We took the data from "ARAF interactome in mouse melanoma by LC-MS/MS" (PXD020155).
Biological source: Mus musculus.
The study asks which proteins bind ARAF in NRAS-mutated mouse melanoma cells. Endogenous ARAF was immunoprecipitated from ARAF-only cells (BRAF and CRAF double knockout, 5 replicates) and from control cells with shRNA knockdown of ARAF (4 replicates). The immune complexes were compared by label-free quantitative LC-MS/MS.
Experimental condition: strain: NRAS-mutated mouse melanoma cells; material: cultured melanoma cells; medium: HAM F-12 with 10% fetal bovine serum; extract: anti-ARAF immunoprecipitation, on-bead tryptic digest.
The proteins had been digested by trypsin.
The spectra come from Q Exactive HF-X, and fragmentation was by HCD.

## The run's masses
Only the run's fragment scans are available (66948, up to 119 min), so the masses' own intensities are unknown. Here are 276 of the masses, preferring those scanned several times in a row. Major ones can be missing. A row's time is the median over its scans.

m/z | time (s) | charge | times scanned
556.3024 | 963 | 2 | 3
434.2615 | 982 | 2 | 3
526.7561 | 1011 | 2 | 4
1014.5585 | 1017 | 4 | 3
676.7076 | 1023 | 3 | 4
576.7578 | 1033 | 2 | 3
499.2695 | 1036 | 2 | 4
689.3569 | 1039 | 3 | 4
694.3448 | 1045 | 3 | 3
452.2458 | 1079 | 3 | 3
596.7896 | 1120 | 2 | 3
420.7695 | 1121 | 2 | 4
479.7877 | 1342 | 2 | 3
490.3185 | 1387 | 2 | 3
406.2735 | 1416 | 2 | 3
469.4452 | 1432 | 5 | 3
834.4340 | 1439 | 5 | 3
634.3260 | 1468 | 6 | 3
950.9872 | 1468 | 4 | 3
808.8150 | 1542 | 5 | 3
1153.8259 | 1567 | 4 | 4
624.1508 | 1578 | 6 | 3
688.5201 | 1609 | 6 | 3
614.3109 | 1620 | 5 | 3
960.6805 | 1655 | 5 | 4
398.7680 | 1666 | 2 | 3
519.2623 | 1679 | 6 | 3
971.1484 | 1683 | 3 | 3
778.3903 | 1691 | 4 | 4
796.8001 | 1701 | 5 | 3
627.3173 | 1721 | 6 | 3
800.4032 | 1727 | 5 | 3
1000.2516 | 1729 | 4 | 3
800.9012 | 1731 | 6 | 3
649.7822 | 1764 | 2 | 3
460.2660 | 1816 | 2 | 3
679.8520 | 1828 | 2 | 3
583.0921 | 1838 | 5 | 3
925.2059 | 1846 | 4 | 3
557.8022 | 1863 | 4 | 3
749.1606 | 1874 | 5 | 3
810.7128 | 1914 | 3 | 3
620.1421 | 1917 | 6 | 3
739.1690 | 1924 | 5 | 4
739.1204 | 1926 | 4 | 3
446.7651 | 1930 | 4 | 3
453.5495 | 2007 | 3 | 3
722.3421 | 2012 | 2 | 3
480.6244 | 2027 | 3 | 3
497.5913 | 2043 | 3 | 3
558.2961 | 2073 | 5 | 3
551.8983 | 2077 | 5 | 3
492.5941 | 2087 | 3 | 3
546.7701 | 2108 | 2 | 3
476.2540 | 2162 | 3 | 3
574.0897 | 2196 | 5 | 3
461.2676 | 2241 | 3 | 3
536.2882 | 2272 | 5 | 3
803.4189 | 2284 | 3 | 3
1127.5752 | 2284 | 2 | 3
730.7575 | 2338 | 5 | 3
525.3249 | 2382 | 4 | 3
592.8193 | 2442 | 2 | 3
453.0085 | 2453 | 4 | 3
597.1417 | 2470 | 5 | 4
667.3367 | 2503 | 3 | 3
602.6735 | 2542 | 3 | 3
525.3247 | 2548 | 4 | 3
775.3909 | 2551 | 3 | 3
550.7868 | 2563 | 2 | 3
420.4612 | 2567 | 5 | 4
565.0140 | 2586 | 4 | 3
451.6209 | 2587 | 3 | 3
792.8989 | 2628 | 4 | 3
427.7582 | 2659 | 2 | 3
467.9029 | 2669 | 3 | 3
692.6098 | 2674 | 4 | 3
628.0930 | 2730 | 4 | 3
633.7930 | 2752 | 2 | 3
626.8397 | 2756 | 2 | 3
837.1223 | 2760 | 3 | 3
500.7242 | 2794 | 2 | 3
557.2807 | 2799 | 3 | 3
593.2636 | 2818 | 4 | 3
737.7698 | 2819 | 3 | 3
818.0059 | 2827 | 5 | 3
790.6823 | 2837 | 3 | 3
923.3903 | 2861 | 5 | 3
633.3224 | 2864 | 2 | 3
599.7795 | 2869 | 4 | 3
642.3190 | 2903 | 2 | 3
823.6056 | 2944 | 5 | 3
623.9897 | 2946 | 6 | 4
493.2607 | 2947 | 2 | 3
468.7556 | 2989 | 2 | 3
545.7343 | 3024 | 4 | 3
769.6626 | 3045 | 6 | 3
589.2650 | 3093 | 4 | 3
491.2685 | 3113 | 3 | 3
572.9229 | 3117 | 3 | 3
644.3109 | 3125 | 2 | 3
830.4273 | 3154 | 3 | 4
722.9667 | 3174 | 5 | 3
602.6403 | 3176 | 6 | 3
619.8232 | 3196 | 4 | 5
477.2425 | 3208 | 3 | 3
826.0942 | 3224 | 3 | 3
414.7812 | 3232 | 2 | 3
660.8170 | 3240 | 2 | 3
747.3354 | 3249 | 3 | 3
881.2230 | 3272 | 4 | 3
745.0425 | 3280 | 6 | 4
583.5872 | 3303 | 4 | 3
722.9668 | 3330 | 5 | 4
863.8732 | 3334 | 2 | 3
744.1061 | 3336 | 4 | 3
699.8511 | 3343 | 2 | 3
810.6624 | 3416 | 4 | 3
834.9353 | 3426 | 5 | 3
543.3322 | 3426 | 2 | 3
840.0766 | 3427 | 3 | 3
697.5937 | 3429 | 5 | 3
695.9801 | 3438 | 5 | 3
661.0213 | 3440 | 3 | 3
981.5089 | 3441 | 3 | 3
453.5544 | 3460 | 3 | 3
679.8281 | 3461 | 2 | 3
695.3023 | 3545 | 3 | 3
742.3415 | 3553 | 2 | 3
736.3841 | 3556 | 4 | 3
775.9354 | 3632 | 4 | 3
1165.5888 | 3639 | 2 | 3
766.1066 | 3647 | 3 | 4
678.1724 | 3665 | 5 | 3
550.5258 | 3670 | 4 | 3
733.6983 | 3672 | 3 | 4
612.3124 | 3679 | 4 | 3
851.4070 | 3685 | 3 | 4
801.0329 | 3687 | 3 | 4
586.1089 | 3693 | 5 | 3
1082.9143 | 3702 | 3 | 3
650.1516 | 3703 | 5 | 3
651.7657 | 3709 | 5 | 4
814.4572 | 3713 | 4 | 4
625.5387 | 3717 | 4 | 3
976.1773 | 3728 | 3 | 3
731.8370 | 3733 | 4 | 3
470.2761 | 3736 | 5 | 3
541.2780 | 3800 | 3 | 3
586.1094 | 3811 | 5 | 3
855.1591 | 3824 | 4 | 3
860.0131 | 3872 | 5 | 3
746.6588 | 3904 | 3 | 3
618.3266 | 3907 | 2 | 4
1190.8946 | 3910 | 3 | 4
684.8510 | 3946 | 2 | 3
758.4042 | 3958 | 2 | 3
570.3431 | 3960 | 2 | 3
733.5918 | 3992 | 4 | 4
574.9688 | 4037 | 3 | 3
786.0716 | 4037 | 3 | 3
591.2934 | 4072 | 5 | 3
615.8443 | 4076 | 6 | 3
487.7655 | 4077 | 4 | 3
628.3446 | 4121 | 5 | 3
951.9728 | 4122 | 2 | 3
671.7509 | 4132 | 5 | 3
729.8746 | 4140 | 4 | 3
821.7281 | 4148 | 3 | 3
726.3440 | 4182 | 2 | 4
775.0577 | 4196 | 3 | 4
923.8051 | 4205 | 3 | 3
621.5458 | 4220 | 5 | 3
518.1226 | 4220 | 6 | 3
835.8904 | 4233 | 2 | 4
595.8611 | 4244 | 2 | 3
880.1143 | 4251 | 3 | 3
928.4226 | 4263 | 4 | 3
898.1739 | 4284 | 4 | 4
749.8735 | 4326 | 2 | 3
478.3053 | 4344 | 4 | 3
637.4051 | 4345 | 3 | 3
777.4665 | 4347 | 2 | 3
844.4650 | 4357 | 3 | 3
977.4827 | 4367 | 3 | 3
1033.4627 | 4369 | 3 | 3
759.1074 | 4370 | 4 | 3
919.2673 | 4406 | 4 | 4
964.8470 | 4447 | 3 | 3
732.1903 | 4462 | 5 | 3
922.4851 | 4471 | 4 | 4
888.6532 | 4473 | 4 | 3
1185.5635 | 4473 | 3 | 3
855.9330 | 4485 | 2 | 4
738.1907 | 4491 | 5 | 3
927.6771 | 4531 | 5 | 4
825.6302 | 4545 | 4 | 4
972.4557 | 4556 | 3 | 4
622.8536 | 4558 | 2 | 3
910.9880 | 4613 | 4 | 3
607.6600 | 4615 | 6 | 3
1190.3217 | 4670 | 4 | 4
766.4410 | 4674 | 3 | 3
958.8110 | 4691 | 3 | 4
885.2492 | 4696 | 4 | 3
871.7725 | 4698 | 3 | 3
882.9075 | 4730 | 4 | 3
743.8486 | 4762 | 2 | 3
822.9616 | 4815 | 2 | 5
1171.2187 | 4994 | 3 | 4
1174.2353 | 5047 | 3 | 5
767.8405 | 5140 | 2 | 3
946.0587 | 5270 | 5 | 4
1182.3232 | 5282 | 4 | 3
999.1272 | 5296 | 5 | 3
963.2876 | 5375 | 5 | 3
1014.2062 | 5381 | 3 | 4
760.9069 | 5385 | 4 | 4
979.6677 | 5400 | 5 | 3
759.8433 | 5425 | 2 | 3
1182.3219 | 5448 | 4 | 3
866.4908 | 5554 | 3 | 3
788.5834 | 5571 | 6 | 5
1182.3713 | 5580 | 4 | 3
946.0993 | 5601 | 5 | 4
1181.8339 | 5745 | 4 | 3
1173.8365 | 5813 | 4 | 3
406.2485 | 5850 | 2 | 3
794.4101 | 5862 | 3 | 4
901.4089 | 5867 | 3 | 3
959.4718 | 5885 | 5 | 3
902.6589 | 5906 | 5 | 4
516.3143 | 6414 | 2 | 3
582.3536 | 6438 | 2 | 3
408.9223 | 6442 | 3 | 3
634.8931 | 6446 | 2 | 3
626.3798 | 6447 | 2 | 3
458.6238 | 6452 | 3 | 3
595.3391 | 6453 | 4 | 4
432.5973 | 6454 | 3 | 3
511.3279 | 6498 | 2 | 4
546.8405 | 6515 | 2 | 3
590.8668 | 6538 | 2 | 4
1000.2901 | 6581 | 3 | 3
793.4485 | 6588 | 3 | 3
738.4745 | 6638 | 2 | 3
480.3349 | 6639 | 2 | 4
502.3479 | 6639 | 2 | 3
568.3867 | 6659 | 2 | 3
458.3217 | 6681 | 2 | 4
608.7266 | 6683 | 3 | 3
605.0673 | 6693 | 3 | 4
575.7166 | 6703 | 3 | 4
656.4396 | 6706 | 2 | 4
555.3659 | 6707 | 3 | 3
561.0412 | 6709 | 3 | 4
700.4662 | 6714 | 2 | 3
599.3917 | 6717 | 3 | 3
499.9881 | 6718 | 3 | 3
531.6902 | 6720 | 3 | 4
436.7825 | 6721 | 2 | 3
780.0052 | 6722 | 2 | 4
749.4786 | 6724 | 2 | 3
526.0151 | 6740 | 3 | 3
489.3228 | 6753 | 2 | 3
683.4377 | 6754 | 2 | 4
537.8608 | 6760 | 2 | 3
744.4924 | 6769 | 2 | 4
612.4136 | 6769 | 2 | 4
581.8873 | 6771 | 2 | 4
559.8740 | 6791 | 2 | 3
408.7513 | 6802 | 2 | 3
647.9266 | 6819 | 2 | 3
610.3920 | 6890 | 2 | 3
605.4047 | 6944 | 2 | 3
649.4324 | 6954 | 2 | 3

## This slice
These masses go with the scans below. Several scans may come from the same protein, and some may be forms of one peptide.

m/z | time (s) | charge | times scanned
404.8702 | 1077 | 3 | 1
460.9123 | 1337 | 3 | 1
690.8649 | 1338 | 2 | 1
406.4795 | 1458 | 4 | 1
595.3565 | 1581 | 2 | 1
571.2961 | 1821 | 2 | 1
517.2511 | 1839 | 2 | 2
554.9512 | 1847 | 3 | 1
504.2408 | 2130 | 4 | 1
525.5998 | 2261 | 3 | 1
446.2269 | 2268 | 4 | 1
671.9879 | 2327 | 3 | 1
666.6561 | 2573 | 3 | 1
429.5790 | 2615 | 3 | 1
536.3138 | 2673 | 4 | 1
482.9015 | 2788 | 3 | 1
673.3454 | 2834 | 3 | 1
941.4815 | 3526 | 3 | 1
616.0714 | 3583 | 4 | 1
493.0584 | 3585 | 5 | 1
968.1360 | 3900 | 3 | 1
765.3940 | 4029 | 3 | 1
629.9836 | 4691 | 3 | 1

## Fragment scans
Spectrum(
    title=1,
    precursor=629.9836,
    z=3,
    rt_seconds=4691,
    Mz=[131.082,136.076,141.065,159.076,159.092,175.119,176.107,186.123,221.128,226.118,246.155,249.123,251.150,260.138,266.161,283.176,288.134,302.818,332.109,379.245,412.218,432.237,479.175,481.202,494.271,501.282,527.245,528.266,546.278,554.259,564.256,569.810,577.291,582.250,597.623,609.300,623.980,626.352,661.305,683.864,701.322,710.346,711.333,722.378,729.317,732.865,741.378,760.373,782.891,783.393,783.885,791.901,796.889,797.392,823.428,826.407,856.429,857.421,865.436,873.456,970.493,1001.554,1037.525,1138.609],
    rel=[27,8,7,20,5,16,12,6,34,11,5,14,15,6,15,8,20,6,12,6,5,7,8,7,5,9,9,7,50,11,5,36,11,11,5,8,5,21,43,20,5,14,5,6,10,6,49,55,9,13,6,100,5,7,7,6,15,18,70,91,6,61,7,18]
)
Peak assignments:
- y1 +R, 175.119
- y2 +A, 246.155
- y3 +W, 432.237
- y4 +N, 546.278
- y5 +D, 661.305
- y6 +V, 760.373
- y7 +L, 873.456
- y8 +K, 1001.554
- y8(2+), 501.282
- y9 +H, 1138.609
- y9(2+), 569.810
- y10(2+) +L, 626.352
- y11(2+) +D, 683.864
- y12(2+) +D, 741.378
- y13(2+) +T, 791.901
- y14(2+) +F, 865.436
- y14(3+), 577.291
- b2 +GT, 159.076
- b15(2+), 857.421
- y4-H2O, 528.266
- y7-NH3, 856.429
- y12-NH3(2+), 732.865
- y13-H2O(2+), 782.891
- y13-NH3(2+), 783.393
- b2-H2O, 141.065
- b3-H2O, 288.134
- a2, 131.082
- prec-H2O(3+), 623.980
- int. TF-CO, 221.128
- int. TF, 249.123
- int. LH, 251.150
- int. HK, 266.161
- int. TDD, 332.109
- int. LHK, 379.245
- int. FTDD, 479.175
- int. DDLH, 481.202
- int. DLHK, 494.271
- Imm-W, 159.092
Proposed sequence: GTFTDDLHKLVDNWAR
Match confidence: 0.99

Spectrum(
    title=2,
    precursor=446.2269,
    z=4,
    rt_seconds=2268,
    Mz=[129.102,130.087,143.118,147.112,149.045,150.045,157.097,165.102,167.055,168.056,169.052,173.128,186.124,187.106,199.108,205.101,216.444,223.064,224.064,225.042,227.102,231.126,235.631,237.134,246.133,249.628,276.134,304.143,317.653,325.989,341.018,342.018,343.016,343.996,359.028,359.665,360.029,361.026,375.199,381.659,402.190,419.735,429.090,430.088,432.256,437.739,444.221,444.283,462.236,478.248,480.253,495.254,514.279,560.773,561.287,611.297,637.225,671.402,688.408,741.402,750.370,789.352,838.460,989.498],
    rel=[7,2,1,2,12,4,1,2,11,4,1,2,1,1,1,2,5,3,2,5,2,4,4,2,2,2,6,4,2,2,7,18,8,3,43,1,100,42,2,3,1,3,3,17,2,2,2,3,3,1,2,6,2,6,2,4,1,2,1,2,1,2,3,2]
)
Peak assignments:
- y1 +K, 147.112
- y3 +ER, 432.256
- y5 +QK, 688.408
- y7(2+) +DA, 437.739
- y8 +D, 989.498
- y8(2+), 495.254
- y9(2+) +M, 560.773
- y10(2+) +T, 611.297
- b2 +FQ, 276.134
- b3 +V, 375.199
- b4 +S, 462.236
- y1-H2O, 129.102
- y1-NH3, 130.087
- b4-H2O, 444.221
Proposed sequence: FQVSVTMDDAQKERK
Match confidence: 0.90

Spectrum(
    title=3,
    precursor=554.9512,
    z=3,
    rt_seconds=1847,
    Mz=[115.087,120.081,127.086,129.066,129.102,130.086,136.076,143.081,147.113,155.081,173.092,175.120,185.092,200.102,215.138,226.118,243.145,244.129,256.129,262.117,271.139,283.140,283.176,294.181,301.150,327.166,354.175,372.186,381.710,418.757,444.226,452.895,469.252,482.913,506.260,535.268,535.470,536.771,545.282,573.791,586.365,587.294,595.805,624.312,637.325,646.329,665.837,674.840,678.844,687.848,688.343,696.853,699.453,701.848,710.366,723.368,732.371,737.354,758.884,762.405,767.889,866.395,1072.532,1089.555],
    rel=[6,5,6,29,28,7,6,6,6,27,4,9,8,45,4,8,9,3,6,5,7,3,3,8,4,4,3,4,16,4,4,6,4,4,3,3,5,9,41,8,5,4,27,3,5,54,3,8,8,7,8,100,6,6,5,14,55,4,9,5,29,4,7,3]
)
Peak assignments:
- y1 +R, 175.120
- y3 +FF, 469.252
- y5(2+) +HR, 381.710
- y8 +PTE, 1089.555
- y8(2+), 545.282
- y9(2+) +T, 595.805
- y10(2+) +T, 646.329
- y11(2+) +T, 696.853
- y12(2+) +A, 732.371
- y13(2+) +A, 767.889
- b2 +GA, 129.066
- b3 +A, 200.102
- b4 +A, 271.139
- b5 +T, 372.186
- y8-NH3, 1072.532
- y8-NH3(2+), 536.771
- y9-NH3(2+), 587.294
- y10-H2O(2+), 637.325
- y11-H2O(2+), 687.848
- y11-NH3(2+), 688.343
- y12-H2O(2+), 723.368
- y13-H2O(2+), 758.884
- b5-H2O, 354.175
- a4, 243.145
- int. AA-CO, 115.087
- int. AA, 143.081
- int. AT-H2O, 155.081
- int. AT, 173.092
- int. AAT-H2O, 226.118
- int. AAT, 244.129
- Imm-F, 120.081
Proposed sequence: GAAATTTPTEHRFFR
Match confidence: 0.99

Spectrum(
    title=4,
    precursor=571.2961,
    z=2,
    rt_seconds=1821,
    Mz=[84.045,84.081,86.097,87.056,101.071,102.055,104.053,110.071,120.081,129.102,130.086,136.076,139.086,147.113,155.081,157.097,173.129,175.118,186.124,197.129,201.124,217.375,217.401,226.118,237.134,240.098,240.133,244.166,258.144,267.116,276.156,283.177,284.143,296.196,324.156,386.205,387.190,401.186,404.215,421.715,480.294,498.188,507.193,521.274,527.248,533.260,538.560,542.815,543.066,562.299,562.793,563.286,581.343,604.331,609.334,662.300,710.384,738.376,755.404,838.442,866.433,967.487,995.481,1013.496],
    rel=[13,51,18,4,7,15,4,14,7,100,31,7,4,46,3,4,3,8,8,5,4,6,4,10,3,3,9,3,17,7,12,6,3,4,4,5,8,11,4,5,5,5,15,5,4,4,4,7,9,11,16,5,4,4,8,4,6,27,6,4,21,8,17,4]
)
Peak assignments:
- y1 +K, 147.113
- y2 +E, 276.156
- y3 +Q, 404.215
- y4 +E, 533.260
- y5 +E, 662.300
- b4, 480.294
- b5 +E, 609.334
- b6 +E, 738.376
- b7 +Q, 866.433
- b8 +E, 995.481
- y1-H2O, 129.102
- y1-NH3, 130.086
- y2-H2O, 258.144
- y3-H2O, 386.205
- y3-NH3, 387.190
- y6-NH3(2+), 401.186
- a1, 84.045
- a2, 197.129
- a3, 296.196
- a5, 581.343
- a6, 710.384
- a7, 838.442
- a8, 967.487
- prec-H2O(2+), 562.299
- Imm-K-NH3, 84.081
- Imm-L/I, 86.097
- Imm-Q, 101.071
- Imm-E, 102.055
Proposed sequence: (-17.03)-QLVREEQEK
Match confidence: 0.99

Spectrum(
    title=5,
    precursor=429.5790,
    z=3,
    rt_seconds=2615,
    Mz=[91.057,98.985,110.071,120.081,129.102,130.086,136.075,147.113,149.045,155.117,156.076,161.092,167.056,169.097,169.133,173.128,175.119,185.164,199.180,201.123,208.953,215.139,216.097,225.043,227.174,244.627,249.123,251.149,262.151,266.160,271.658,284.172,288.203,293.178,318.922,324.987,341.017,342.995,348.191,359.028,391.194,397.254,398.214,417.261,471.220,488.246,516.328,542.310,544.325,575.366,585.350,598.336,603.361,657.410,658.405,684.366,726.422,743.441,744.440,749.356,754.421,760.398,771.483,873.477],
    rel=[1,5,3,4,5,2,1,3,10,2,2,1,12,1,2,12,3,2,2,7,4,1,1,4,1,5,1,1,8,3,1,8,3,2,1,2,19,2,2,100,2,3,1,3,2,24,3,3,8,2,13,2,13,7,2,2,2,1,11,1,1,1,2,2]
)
Peak assignments:
- y1 +R, 175.119
- y2 +S, 262.151
- y3 +E, 391.194
- y4 +P, 488.246
- y4(2+), 244.627
- y6 +PV, 684.366
- b3 +RFI, 417.261
- b4 +V, 516.328
- b5 +S, 603.361
- y4-NH3, 471.220
- b5-H2O, 585.350
- b5-H2O(2+), 293.178
- a5, 575.366
- Imm-F, 120.081
Proposed sequence: RFIVSPVPESR
Match confidence: 0.99
Likely also present: LSIFIHK [z=2] - y1 147.113, b2 201.123, y2 284.172, y3 397.254, y4 544.325, y5 657.410, y6 744.440

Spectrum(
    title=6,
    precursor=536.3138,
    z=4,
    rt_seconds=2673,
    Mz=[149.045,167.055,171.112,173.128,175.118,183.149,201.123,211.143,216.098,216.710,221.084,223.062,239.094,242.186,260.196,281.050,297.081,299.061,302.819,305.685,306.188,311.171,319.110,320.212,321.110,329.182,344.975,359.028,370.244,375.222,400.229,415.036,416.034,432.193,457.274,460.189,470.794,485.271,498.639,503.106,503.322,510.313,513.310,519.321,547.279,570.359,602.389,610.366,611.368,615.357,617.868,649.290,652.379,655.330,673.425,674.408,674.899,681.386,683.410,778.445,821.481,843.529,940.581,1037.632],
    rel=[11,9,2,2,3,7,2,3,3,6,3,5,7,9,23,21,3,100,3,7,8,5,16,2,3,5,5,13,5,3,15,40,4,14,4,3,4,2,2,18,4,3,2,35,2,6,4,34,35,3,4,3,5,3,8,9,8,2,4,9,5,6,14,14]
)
Peak assignments:
- y2 +LK, 260.196
- y3 +D, 375.222
- y15(3+), 615.357
- b2 +GL, 171.112
- b12(2+), 681.386
- y4-H2O, 513.310
Proposed sequence: GLQFLHTRTPPIIHRDLK
Match confidence: 0.90
Likely also present: LKQSLPPGLAVKDLK [z=3] - b2 242.186, b3 370.244, b4 457.274, b5 570.359, y5 602.389, y6 673.425, b8 821.481, y8 843.529, y9 940.581, y10 1037.632

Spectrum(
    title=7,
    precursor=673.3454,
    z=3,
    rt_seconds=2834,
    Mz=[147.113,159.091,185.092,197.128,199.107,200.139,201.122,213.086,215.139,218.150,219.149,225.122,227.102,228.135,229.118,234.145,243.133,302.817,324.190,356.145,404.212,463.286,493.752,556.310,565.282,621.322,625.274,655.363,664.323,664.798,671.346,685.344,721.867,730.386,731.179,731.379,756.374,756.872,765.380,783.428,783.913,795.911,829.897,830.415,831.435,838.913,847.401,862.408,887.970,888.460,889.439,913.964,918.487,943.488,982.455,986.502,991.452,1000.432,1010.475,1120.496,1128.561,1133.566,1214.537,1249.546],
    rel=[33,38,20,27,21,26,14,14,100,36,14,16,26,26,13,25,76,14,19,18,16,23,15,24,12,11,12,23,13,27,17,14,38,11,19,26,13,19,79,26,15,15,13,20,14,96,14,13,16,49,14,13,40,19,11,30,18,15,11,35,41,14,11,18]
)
Peak assignments:
- y1 +K, 147.113
- y2 +S, 234.145
- y4 +TK, 463.286
- y8, 943.488
- y10 +GQ, 1128.561
- y11(2+) +I, 621.322
- y13(2+) +SN, 721.867
- y14(2+) +S, 765.380
- y15(2+) +F, 838.913
- b2 +EL, 243.133
- b12(2+), 664.323
- y14-H2O(2+), 756.374
- y14-NH3(2+), 756.872
- b2-H2O, 225.122
- b3-H2O, 324.190
- a2, 215.139
- int. NI-CO, 200.139
- int. DL-CO, 201.122
- int. NI, 228.135
- int. DL, 229.118
Proposed sequence: ELVFSSNIGQHDLDTKSK
Match confidence: 0.99

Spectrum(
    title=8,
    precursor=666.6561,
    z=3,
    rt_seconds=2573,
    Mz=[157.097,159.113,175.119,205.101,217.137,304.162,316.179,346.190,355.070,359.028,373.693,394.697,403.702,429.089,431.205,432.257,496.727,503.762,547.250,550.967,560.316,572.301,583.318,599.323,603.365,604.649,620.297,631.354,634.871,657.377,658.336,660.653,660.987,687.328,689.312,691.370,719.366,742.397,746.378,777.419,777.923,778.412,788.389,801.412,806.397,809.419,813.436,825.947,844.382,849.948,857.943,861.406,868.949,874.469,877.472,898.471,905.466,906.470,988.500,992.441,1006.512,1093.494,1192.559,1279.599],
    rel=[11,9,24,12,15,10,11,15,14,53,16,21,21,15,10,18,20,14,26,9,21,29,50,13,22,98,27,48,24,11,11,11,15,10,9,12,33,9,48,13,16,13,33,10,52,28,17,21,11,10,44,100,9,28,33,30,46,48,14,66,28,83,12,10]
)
Peak assignments:
- y1 +R, 175.119
- y2 +E, 304.162
- y3 +K, 432.257
- y4 +Q, 560.316
- y5 +A, 631.354
- y5(2+), 316.179
- y6 +D, 746.378
- y6(2+), 373.693
- y7 +D, 861.406
- y7(2+), 431.205
- y8 +M, 992.441
- y8(2+), 496.727
- y9 +T, 1093.494
- y9(2+), 547.250
- y10 +V, 1192.559
- y11 +S, 1279.599
- b5, 620.297
- b6 +V, 719.366
- b7 +S, 806.397
- b7(2+), 403.702
- b8 +V, 905.466
- b9 +T, 1006.512
- b9(2+), 503.762
- y7-NH3, 844.382
- b7-H2O, 788.389
- b7-H2O(2+), 394.697
- b9-H2O, 988.500
- a6, 691.370
- a8, 877.472
- prec-H2O(3+), 660.653
- prec-NH3(3+), 660.987
- b8 M+1, 906.470
Proposed sequence: MGRFQVSVTMDDAQKER
Match confidence: 0.99

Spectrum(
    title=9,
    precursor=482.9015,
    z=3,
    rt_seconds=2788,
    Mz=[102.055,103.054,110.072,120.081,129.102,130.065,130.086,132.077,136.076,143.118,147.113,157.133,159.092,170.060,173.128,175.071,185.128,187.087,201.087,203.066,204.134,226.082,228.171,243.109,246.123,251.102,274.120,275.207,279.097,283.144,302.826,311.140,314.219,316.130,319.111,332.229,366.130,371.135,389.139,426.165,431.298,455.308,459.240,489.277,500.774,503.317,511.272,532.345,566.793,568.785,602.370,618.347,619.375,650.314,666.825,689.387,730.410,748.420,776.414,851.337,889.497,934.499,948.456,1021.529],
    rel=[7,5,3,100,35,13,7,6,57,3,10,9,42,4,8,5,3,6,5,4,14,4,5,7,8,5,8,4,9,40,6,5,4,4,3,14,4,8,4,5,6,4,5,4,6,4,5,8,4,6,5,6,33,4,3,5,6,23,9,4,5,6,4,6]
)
Peak assignments:
- y1 +K, 147.113
- y2 +G, 204.134
- y3 +K, 332.229
- y4 +V, 431.298
- y5 +T, 532.345
- y6 +S, 619.375
- y7 +E, 748.420
- y8 +W, 934.499
- y9 +S, 1021.529
- y9(2+), 511.272
- y10(2+) +D, 568.785
- y11(2+) +Y, 650.314
- b2 +FY, 311.140
- b3 +D, 426.165
- y1-H2O, 129.102
- y1-NH3, 130.086
- y3-H2O, 314.219
- y7-H2O, 730.410
- y8-NH3(2+), 459.240
- a2, 283.144
- int. DS-CO, 175.071
- int. DS, 203.066
- int. VK, 228.171
- int. SW-CO, 246.123
- int. YD-CO, 251.102
- int. SW, 274.120
- int. YD, 279.097
- int. WE, 316.130
- int. YDS, 366.130
- Imm-E, 102.055
- Imm-F, 120.081
- Imm-Y, 136.076
- Imm-W, 159.092
Proposed sequence: FYDSWESTVKGK
Match confidence: 0.99

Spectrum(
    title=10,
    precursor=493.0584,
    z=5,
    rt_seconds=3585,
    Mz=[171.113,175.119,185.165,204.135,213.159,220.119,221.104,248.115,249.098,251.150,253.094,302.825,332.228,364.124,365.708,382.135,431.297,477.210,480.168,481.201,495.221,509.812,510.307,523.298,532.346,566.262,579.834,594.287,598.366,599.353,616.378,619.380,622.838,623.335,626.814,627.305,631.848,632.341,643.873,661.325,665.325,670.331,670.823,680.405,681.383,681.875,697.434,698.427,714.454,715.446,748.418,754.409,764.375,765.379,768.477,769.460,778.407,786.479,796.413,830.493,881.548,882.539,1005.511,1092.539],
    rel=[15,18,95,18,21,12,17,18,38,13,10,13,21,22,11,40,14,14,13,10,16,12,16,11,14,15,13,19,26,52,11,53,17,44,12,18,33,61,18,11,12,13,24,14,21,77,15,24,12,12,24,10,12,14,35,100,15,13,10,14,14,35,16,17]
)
Against scan 9, this peptide measures about 1014.57 Da heavier. Recurring here: that scan's y2, y3, y4, y5, y6 and y7.
Peak assignments:
- y2 +GK, 204.135
- y3 +K, 332.228
- y4 +V, 431.297
- y5 +T, 532.346
- y6 +S, 619.380
- y7 +E, 748.418
- b2 +GL, 171.113
- y7-H2O(2+), 365.708
Proposed sequence: GLQHPNIVRFYDSWESTVKGK
Match confidence: 0.90

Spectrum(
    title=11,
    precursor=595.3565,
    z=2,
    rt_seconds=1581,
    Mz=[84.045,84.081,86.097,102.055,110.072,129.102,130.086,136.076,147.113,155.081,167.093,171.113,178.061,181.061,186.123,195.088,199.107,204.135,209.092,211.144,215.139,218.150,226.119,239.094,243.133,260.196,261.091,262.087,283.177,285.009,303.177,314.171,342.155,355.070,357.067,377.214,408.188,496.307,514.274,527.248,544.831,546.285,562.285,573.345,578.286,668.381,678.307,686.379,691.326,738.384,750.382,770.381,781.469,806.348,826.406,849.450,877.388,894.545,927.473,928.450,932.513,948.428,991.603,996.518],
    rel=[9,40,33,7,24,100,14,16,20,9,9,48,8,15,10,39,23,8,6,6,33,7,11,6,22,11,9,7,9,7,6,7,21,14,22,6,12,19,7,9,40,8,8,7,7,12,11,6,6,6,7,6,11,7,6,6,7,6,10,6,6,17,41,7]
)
Peak assignments:
- y1 +K, 147.113
- y2 +L, 260.196
- y5 +HRD, 668.381
- y6 +I, 781.469
- y7 +I, 894.545
- y8 +P, 991.603
- y8(2+), 496.307
- y9(2+) +P, 544.831
- b2 +TP, 199.107
- y1-H2O, 129.102
- y1-NH3, 130.086
- a2, 171.113
- Imm-K-NH3, 84.081
- Imm-L/I, 86.097
- Imm-H, 110.072
Proposed sequence: TPPIIHRDLK
Match confidence: 0.99
Likely also present: GHFVTQVAM(+15.99)GK [z=2] - b2 195.088, y2 204.135, b3 342.155, y7 750.382, y8 849.450, y9 996.518

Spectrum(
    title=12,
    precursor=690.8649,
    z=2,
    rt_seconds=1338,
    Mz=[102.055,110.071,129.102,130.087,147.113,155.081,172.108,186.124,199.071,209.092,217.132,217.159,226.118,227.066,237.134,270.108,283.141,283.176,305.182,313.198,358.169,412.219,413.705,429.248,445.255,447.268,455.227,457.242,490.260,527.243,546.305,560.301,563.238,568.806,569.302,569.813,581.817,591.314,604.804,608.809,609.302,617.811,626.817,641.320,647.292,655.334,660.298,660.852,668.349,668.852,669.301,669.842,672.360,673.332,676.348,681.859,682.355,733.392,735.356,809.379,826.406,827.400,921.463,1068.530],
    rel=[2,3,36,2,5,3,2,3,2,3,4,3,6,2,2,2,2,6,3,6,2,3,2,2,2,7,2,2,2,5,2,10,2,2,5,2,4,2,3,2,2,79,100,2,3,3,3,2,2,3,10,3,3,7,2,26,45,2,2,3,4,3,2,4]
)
Peak assignments:
- y1 +K, 147.113
- y6, 735.356
- y8 +SV, 921.463
- y9 +F, 1068.530
- y11(2+) +GR, 641.320
- b3 +VGR, 313.198
- b7, 733.392
- b8(2+) +R, 445.255
- b10(2+) +TE, 560.301
- b11(2+) +D, 617.811
- y1-NH3, 130.087
- b11-H2O(2+), 608.809
- b11-NH3(2+), 609.302
- a2, 129.102
- prec-H2O(2+), 681.859
- prec-NH3(2+), 682.355
- Imm-E, 102.055
Proposed sequence: VGRFSVSRTEDK
Match confidence: 0.99

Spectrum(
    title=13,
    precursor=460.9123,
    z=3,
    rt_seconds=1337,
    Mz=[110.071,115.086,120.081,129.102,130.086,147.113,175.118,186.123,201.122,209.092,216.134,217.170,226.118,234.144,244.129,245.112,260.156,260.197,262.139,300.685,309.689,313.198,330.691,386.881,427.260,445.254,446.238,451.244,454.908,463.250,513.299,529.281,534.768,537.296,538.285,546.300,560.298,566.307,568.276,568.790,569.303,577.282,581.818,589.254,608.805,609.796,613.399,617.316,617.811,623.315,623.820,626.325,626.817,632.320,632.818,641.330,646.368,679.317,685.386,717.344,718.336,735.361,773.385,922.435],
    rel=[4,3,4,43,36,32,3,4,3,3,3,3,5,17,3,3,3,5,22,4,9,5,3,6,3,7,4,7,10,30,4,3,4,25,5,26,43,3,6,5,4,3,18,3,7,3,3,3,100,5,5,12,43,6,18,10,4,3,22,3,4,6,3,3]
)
The same neutral mass as scan 12, at another charge and at about the same time. Recurring here: that scan's b3, b8(2+), b10(2+), b11(2+), y1, y6 and y11(2+).
Peak assignments:
- y1 +K, 147.113
- y2 +D, 262.139
- y6, 735.361
- y9(2+) +FSV, 534.768
- y11(2+) +GR, 641.330
- b3 +VGR, 313.198
- b6 +FSV, 646.368
- b8(2+) +SR, 445.254
- b10(2+) +TE, 560.298
- b11(2+) +D, 617.811
- y1-NH3, 130.086
- y2-H2O, 244.129
- y2-NH3, 245.112
- y6-H2O, 717.344
- y6-NH3, 718.336
- y11-H2O(2+), 632.320
- y11-NH3(2+), 632.818
- b11-H2O(2+), 608.805
- a2, 129.102
- prec-H2O(3+), 454.908
- Imm-F, 120.081
Proposed sequence: VGRFSVSRTEDK
Match confidence: 0.99

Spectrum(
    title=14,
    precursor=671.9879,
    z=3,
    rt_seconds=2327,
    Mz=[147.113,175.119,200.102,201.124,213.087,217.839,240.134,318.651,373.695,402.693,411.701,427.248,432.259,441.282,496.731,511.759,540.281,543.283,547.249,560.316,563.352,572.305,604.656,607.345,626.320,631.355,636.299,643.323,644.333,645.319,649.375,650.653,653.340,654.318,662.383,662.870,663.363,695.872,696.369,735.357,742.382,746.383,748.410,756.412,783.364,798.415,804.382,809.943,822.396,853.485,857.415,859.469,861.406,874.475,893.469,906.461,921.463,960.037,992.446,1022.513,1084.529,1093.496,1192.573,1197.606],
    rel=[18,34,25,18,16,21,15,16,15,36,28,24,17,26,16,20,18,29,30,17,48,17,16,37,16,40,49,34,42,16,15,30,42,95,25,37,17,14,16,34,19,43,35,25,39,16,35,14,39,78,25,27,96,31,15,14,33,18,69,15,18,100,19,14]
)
Relative to scan 8, this peptide measures about 16.00 Da heavier. The peaks in common include scan 8's y6, y6(2+), y7, y8, y8(2+), y9, y9(2+) and y10. Moved by the same mass, divided by the ion's charge: that scan's b5 to 636.299, b6 to 735.357, b7 to 822.396, b7(2+) to 411.701, b8 to 921.463.
Peak assignments:
- y1 +R, 175.119
- y3 +KE, 432.259
- y4 +Q, 560.316
- y5 +A, 631.355
- y6 +D, 746.383
- y6(2+), 373.695
- y7 +D, 861.406
- y8 +M, 992.446
- y8(2+), 496.731
- y9 +T, 1093.496
- y9(2+), 547.249
- y10 +V, 1192.573
- b5, 636.299
- b5(2+), 318.651
- b6 +V, 735.357
- b7 +S, 822.396
- b7(2+), 411.701
- b8 +V, 921.463
- b9 +T, 1022.513
- b9(2+), 511.759
- b7-H2O, 804.382
- b7-H2O(2+), 402.693
- a8, 893.469
- prec-CH4SO(3+), 650.653
- int. AQ, 200.102
- int. VT, 201.124
Proposed sequence: M(+15.99)GRFQVSVTMDDAQKER
Match confidence: 0.99

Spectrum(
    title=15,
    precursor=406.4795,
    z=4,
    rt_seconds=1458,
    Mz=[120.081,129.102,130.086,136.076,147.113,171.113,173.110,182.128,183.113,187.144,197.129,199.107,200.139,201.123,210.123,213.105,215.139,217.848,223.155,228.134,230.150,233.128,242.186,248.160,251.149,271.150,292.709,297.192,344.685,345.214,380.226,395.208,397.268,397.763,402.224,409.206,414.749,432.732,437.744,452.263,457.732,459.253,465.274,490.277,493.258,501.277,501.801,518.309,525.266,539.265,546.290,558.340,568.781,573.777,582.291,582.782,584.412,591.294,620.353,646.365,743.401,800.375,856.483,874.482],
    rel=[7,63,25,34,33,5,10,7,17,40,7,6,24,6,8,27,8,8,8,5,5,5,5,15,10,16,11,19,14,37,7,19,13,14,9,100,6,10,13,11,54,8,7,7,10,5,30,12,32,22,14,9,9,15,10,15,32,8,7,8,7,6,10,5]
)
Peak assignments:
- y1 +K, 147.113
- y4 +SRQ, 518.309
- y5 +Q, 646.365
- y6(2+) +L, 380.226
- y7 +D, 874.482
- y7(2+), 437.744
- b2 +HL, 251.149
- b7(2+), 432.732
- y1-H2O, 129.102
- y1-NH3, 130.086
- y4-NH3, 501.277
- y8-NH3(2+), 493.258
- b4-H2O, 490.277
- a2, 223.155
- prec-NH3(4+), 402.224
Proposed sequence: HLKEIQDLQSRQK
Match confidence: 0.99
Likely also present: RGGNRFEPYSNPTK [z=4] - y2 248.160, b3 271.150, y3 345.214, y4 459.253, y5 546.290

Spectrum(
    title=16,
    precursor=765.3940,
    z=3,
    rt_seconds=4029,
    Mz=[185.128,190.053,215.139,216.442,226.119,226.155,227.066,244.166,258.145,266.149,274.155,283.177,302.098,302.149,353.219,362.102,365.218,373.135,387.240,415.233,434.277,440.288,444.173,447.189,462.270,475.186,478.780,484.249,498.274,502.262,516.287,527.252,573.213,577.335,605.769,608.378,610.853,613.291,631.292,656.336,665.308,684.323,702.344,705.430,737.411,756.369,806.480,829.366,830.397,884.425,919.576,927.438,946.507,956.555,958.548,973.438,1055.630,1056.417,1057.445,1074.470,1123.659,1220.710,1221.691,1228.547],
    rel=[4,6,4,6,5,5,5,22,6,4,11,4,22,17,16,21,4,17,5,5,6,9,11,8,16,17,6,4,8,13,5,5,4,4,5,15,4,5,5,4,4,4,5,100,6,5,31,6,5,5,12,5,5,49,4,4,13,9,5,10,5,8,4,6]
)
Peak assignments:
- y2 +PK, 244.166
- y4 +PV, 440.288
- y6 +PA, 608.378
- y7 +P, 705.430
- y7(2+), 353.219
- y8 +T, 806.480
- y11 +GFL, 1123.659
- y12 +P, 1220.710
- y12(2+), 610.853
- b3 +(+42.01)-SDG, 302.098
- b4 +A, 373.135
- b5 +A, 444.173
- b6 +E, 573.213
- b8 +KQ, 829.366
- b11 +SGT, 1074.470
- b13 +PG, 1228.547
- y2-H2O, 226.155
- b2-H2O, 227.066
- b11-NH3, 1057.445
- b13-H2O(2+), 605.769
- int. LT, 215.139
- int. EK, 258.145
- int. PPA, 266.149
- int. PGF, 302.149
- int. PAPV, 365.218
- int. PGFL, 415.233
- int. PPAPV, 462.270
Proposed sequence: (+42.01)-SDGAAEKQSGTPGFLTPPAPVPK
Match confidence: 0.99

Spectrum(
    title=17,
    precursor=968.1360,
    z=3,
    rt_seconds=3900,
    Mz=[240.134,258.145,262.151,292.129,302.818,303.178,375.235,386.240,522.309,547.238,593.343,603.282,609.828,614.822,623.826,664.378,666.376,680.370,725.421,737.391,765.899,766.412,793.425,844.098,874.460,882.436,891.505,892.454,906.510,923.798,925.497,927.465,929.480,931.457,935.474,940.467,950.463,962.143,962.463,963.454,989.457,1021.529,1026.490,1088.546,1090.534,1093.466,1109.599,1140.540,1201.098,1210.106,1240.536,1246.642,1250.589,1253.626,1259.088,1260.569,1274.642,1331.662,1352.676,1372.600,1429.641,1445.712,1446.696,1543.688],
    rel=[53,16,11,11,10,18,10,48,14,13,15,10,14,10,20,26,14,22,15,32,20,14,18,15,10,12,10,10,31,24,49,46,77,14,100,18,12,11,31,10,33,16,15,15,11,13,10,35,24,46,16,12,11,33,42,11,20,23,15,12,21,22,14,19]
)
Peak assignments:
- y2 +SR, 262.151
- y3 +L, 375.235
- y4 +F, 522.309
- y5 +A, 593.343
- y6 +A, 664.378
- y7 +E, 793.425
- y8 +L, 906.510
- y9 +D, 1021.529
- y12 +PSS(+79.97), 1372.600
- y13 +G, 1429.641
- y14 +N, 1543.688
- y18(2+), 989.457
- y23(2+), 1259.088
- b2 +KE, 258.145
- b3 +K, 386.240
- b6 +PEL, 725.421
- b8 +AE, 925.497
- b10 +PS, 1109.599
- b11 +H, 1246.642
- b11(2+), 623.826
- b12(2+) +L, 680.370
- b13(2+) +N, 737.391
- b14(2+) +G, 765.899
- y12-H3PO4, 1274.642
- y13-H3PO4, 1331.662
- y14-H3PO4, 1445.712
- y18-H3PO4(2+), 940.467
- y23-H3PO4(2+), 1210.106
- y23-NH3(2+), 1250.589
- b2-H2O, 240.134
- b11-H2O(2+), 614.822
- b17-H3PO4(2+), 892.454
- prec-H3PO4(3+), 935.474
- prec-H2O(3+), 962.143
- prec-NH3(3+), 962.463
Proposed sequence: KEKPELAEPSHLNGPSS(+79.97)DLEAAFLSR
Match confidence: 0.80
Alternatives: KEKPELAEPSHLNGPS(+79.97)SDLEAAFLSR (0.15)
The doubt is over which residue is modified.

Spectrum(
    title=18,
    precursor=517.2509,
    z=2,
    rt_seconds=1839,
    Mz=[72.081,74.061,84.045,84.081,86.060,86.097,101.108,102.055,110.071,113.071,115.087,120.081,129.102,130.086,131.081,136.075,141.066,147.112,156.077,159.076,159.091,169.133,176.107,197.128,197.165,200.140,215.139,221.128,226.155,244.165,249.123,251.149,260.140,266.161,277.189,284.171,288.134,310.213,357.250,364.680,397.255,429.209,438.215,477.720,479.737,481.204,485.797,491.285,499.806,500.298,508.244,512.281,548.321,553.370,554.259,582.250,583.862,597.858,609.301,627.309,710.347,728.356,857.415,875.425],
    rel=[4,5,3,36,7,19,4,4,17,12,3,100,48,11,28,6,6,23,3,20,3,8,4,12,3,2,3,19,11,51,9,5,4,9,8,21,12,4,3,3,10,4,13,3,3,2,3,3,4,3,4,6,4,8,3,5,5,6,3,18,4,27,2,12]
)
Against scan 1, the neutral mass is about 854.44 Da lighter. Recurring here: that scan's b2. Shifted by that mass, divided by the ion's charge: that scan's y8 to 147.112 (y1 here), y9 to 284.171 (y2 here), y13(2+) to 364.680 (y6(2+) here), y14(2+) to 438.215 (y7(2+) here).
Peak assignments:
- y1 +K, 147.112
- y2 +H, 284.171
- y3 +L, 397.255
- y4 +D, 512.281
- y5 +D, 627.309
- y6 +T, 728.356
- y6(2+), 364.680
- y7 +F, 875.425
- y7(2+), 438.215
- b2 +GT, 159.076
- y1-H2O, 129.102
- y1-NH3, 130.086
- y2-H2O, 266.161
- y5-H2O, 609.301
- y6-H2O, 710.347
- y7-H2O, 857.415
- y7-H2O(2+), 429.209
- y8-H2O(2+), 479.737
- b2-H2O, 141.066
- b3-H2O, 288.134
- a2, 131.081
- prec-H2O(2+), 508.244
- int. TF-CO, 221.128
- int. TF, 249.123
- int. LH, 251.149
- int. DDLH, 481.204
- Imm-T, 74.061
- Imm-K-NH3, 84.081
- Imm-L/I, 86.097
- Imm-K, 101.108
- Imm-H, 110.071
- Imm-F, 120.081
Proposed sequence: GTFTDDLHK
Match confidence: 0.99

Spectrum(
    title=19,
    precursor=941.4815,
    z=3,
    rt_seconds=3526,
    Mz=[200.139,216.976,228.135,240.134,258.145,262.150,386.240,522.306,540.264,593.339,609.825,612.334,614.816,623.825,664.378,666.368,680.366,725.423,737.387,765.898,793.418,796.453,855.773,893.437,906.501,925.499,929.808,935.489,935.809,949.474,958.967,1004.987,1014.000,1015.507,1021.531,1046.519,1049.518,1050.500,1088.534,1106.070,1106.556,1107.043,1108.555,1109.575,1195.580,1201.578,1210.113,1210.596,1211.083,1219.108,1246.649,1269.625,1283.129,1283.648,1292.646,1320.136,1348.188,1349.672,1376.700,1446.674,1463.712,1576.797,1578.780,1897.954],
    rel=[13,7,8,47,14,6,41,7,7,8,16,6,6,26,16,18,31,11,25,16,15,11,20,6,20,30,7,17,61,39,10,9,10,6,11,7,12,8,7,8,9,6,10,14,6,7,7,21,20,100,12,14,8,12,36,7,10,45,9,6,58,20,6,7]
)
Peak assignments:
- y2 +SR, 262.150
- y4 +FL, 522.306
- y5 +A, 593.339
- y6 +A, 664.378
- y7 +E, 793.418
- y8 +L, 906.501
- y9 +D, 1021.531
- y10 +S, 1108.555
- y11 +S, 1195.580
- y12 +P, 1292.646
- y13 +G, 1349.672
- y14 +N, 1463.712
- y15 +L, 1576.797
- y18 +PSH, 1897.954
- y18(2+), 949.474
- y19(2+) +E, 1014.000
- y20(2+) +A, 1049.518
- y21(2+) +L, 1106.070
- y23(2+) +PE, 1219.108
- y24(2+) +K, 1283.129
- y24(3+), 855.773
- b2 +KE, 258.145
- b3 +K, 386.240
- b5 +PE, 612.334
- b6 +L, 725.423
- b7 +A, 796.453
- b8 +E, 925.499
- b10 +PS, 1109.575
- b11 +H, 1246.649
- b11(2+), 623.825
- b12(2+) +L, 680.366
- b13(2+) +N, 737.387
- b14(2+) +G, 765.898
- b18(2+), 958.967
- b19(2+) +L, 1015.507
- y14-NH3, 1446.674
- y19-H2O(2+), 1004.987
- y23-H2O(2+), 1210.113
- y23-NH3(2+), 1210.596
- b2-H2O, 240.134
- b11-H2O(2+), 614.816
- b21-H2O(2+), 1106.556
- b21-NH3(2+), 1107.043
- prec-H2O(3+), 935.489
- prec-NH3(3+), 935.809
- int. LN-CO, 200.139
- int. LN, 228.135
- int. PELAE, 540.264
Proposed sequence: KEKPELAEPSHLNGPSSDLEAAFLSR
Match confidence: 0.99

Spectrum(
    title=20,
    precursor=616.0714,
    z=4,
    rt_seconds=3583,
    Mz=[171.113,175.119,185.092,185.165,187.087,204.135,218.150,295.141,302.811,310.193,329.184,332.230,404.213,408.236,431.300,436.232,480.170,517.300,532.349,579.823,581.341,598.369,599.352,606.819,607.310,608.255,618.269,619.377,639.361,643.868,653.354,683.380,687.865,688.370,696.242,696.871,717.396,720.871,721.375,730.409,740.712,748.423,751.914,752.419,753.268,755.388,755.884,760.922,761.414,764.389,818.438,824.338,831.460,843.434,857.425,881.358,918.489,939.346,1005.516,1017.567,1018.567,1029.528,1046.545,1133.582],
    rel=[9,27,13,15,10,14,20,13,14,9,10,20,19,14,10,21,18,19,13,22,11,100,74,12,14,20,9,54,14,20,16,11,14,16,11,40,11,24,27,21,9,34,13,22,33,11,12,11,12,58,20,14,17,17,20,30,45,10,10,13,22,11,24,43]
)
The same neutral mass as scan 10, in a different charge state and at about the same time. Recurring here: that scan's b2, y2, y3, y4, y5, y6 and y7.
Peak assignments:
- y2 +GK, 204.135
- y3 +K, 332.230
- y4 +V, 431.300
- y5 +T, 532.349
- y6 +S, 619.377
- y6(2+), 310.193
- y7 +E, 748.423
- b2 +GL, 171.113
- b4 +QH, 436.232
- b12(2+), 720.871
- b13(2+) +S, 764.389
- b14(2+) +W, 857.425
- y7-H2O, 730.409
- b13-H2O(2+), 755.388
- b13-NH3(2+), 755.884
- a4, 408.236
- b12(2+) M+1, 721.375
Proposed sequence: GLQHPNIVRFYDSWESTVKGK
Match confidence: 0.99

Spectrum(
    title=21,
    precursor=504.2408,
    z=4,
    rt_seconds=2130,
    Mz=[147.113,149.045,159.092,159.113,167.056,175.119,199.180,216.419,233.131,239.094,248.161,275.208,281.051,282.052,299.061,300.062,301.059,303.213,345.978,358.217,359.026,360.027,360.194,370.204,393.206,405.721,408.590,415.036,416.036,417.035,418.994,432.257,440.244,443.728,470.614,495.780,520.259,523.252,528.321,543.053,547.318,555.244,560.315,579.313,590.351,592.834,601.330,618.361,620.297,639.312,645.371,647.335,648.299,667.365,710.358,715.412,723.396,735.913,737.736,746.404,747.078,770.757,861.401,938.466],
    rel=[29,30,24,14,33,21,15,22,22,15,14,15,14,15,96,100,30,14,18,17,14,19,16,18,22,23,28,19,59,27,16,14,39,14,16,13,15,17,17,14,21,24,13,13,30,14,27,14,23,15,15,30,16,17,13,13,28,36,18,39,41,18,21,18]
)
Same neutral mass as scan 14, in a different charge state, but 3 min earlier. A modification may sit on another residue here, which would move the fragments between the two sites. Recurring here: scan 14's y1, y3, y4 and y7.
Peak assignments:
- y1 +R, 175.119
- y3 +KE, 432.257
- y4 +Q, 560.315
- y7 +DDA, 861.401
- y9(2+) +TM(+15.99), 555.244
- y11(2+) +SV, 648.299
- b5, 620.297
- y9-CH4SO(2+), 523.252
Proposed sequence: MGRFQVSVTM(+15.99)DDAQKER
Match confidence: 0.90

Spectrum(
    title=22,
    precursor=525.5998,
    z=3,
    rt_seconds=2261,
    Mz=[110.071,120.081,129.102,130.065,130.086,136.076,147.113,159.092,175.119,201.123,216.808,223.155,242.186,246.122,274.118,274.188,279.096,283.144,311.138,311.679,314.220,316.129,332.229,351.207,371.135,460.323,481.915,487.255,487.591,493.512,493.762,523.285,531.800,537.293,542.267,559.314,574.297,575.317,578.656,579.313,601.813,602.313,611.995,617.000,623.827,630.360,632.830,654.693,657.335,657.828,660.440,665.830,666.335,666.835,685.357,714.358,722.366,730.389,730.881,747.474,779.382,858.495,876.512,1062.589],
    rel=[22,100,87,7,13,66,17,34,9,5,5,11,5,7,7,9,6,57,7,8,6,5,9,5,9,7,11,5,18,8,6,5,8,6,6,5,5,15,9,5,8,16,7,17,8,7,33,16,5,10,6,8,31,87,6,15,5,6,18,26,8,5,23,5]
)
Relative to scan 9, this peptide measures about 128.09 Da heavier. The peaks in common include that scan's b2 and y1. Shifted by that mass: that scan's y2 to 332.229 (y3 here), y3 to 460.323 (y4 here), y5 to 660.440 (y6 here), y6 to 747.474 (y7 here), y7 to 876.512 (y8 here).
Peak assignments:
- y1 +K, 147.113
- y3 +GK, 332.229
- y4 +K, 460.323
- y6 +TV, 660.440
- y7 +S, 747.474
- y8 +E, 876.512
- y9 +W, 1062.589
- y9(2+), 531.800
- y10(2+) +S, 575.317
- y11(2+) +D, 632.830
- y12(2+) +Y, 714.358
- b2 +FY, 311.138
- y1-H2O, 129.102
- y1-NH3, 130.086
- y3-H2O, 314.220
- y8-H2O, 858.495
- y9-NH3(2+), 523.285
- y11-H2O(2+), 623.827
- a2, 283.144
- int. TV, 201.123
- int. SW-CO, 246.122
- int. SW, 274.118
- int. YD, 279.096
- int. WE, 316.129
- Imm-F, 120.081
- Imm-Y, 136.076
- Imm-W, 159.092
Proposed sequence: FYDSWESTVKGKK
Match confidence: 0.99

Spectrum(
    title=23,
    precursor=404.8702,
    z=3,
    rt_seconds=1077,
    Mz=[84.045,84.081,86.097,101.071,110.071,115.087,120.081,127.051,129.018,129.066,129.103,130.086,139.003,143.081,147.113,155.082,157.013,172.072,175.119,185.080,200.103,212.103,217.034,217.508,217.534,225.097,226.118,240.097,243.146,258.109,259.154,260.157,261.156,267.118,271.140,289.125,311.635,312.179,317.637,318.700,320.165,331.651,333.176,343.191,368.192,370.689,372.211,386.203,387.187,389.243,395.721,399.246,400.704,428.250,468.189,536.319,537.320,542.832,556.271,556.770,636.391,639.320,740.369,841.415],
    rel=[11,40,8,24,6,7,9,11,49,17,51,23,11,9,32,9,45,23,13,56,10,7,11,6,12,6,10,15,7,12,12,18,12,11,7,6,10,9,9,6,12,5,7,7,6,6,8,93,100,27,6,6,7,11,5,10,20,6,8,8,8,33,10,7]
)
Compared with scan 3, the neutral mass is about 450.24 Da lighter. Recurring here: scan 3's b2, b3, b4 and y1. Shifted by that mass, divided by the ion's charge: scan 3's y8 to 639.320 (y5 here), y8(2+) to 320.165 (y5(2+) here), y9(2+) to 370.689 (y6(2+) here).
Peak assignments:
- y1 +R, 175.119
- y2 +H, 312.179
- y5 +PTE, 639.320
- y5(2+), 320.165
- y6 +T, 740.369
- y6(2+), 370.689
- y7 +T, 841.415
- b2 +GA, 129.066
- b3 +A, 200.103
- b4 +A, 271.140
- b7-H2O, 556.271
- a2, 101.071
- a4, 243.146
- Imm-E-H2O, 84.045
- Imm-H, 110.071
Proposed sequence: GAAATTTPTEHR
Match confidence: 0.99

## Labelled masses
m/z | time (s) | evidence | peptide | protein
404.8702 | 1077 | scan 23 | GAAATTTPTEHR | Wnk1
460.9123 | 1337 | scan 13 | VGRFSVSRTEDK | Wnk1
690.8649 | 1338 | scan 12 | VGRFSVSRTEDK | Wnk1
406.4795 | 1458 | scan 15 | HLKEIQDLQSRQK | Wnk1
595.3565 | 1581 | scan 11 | TPPIIHRDLK | Wnk1 (or a close relative)
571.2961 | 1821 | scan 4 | (-17.03)-QLVREEQEK | Wnk1
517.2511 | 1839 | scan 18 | GTFTDDLHK | Wnk1 (or a close relative)
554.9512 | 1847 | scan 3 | GAAATTTPTEHRFFR | Wnk1
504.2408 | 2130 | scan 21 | MGRFQVSVTM(+15.99)DDAQKER | Wnk1
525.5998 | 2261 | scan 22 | FYDSWESTVKGKK | Wnk1
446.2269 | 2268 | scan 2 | FQVSVTMDDAQKERK | Wnk1
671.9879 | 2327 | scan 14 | M(+15.99)GRFQVSVTMDDAQKER | Wnk1
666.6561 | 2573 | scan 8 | MGRFQVSVTMDDAQKER | Wnk1
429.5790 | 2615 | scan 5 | RFIVSPVPESR | Wnk1
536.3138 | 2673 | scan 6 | GLQFLHTRTPPIIHRDLK | Wnk1 (or a close relative)
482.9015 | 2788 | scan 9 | FYDSWESTVKGK | Wnk1
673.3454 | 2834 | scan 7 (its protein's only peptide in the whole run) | ELVFSSNIGQHDLDTKSK | Mtif3 (rests on one peptide)
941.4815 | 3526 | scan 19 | KEKPELAEPSHLNGPSSDLEAAFLSR | Wnk1
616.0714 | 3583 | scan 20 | GLQHPNIVRFYDSWESTVKGK | Wnk1
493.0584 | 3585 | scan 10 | GLQHPNIVRFYDSWESTVKGK | Wnk1
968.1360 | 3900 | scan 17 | KEKPELAEPSHLNGPSS(+79.97)DLEAAFLSR (site uncertain) | Wnk1
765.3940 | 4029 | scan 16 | (+42.01)-SDGAAEKQSGTPGFLTPPAPVPK | Wnk1
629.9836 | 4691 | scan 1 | GTFTDDLHKLVDNWAR | Wnk1

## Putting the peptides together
- Scans 1, 2, 3, 4, 5, 6, 8, 9, 10, 11, 12, 13, 14, 15, 16, 17, 18, 19, 20, 21, 22 and 23: 17 peptides of Serine/threonine-protein kinase WNK1 (Wnk1, P83741). These scans cover residues 2-24, 65-79, 274-295, 334-351, 573-581, 1252-1262, 1852-1869, 1950-1961, 1991-2016, 2078-2090 and 2239-2254 of its 2377 residues. 3 of the peptides could also come from a close relative.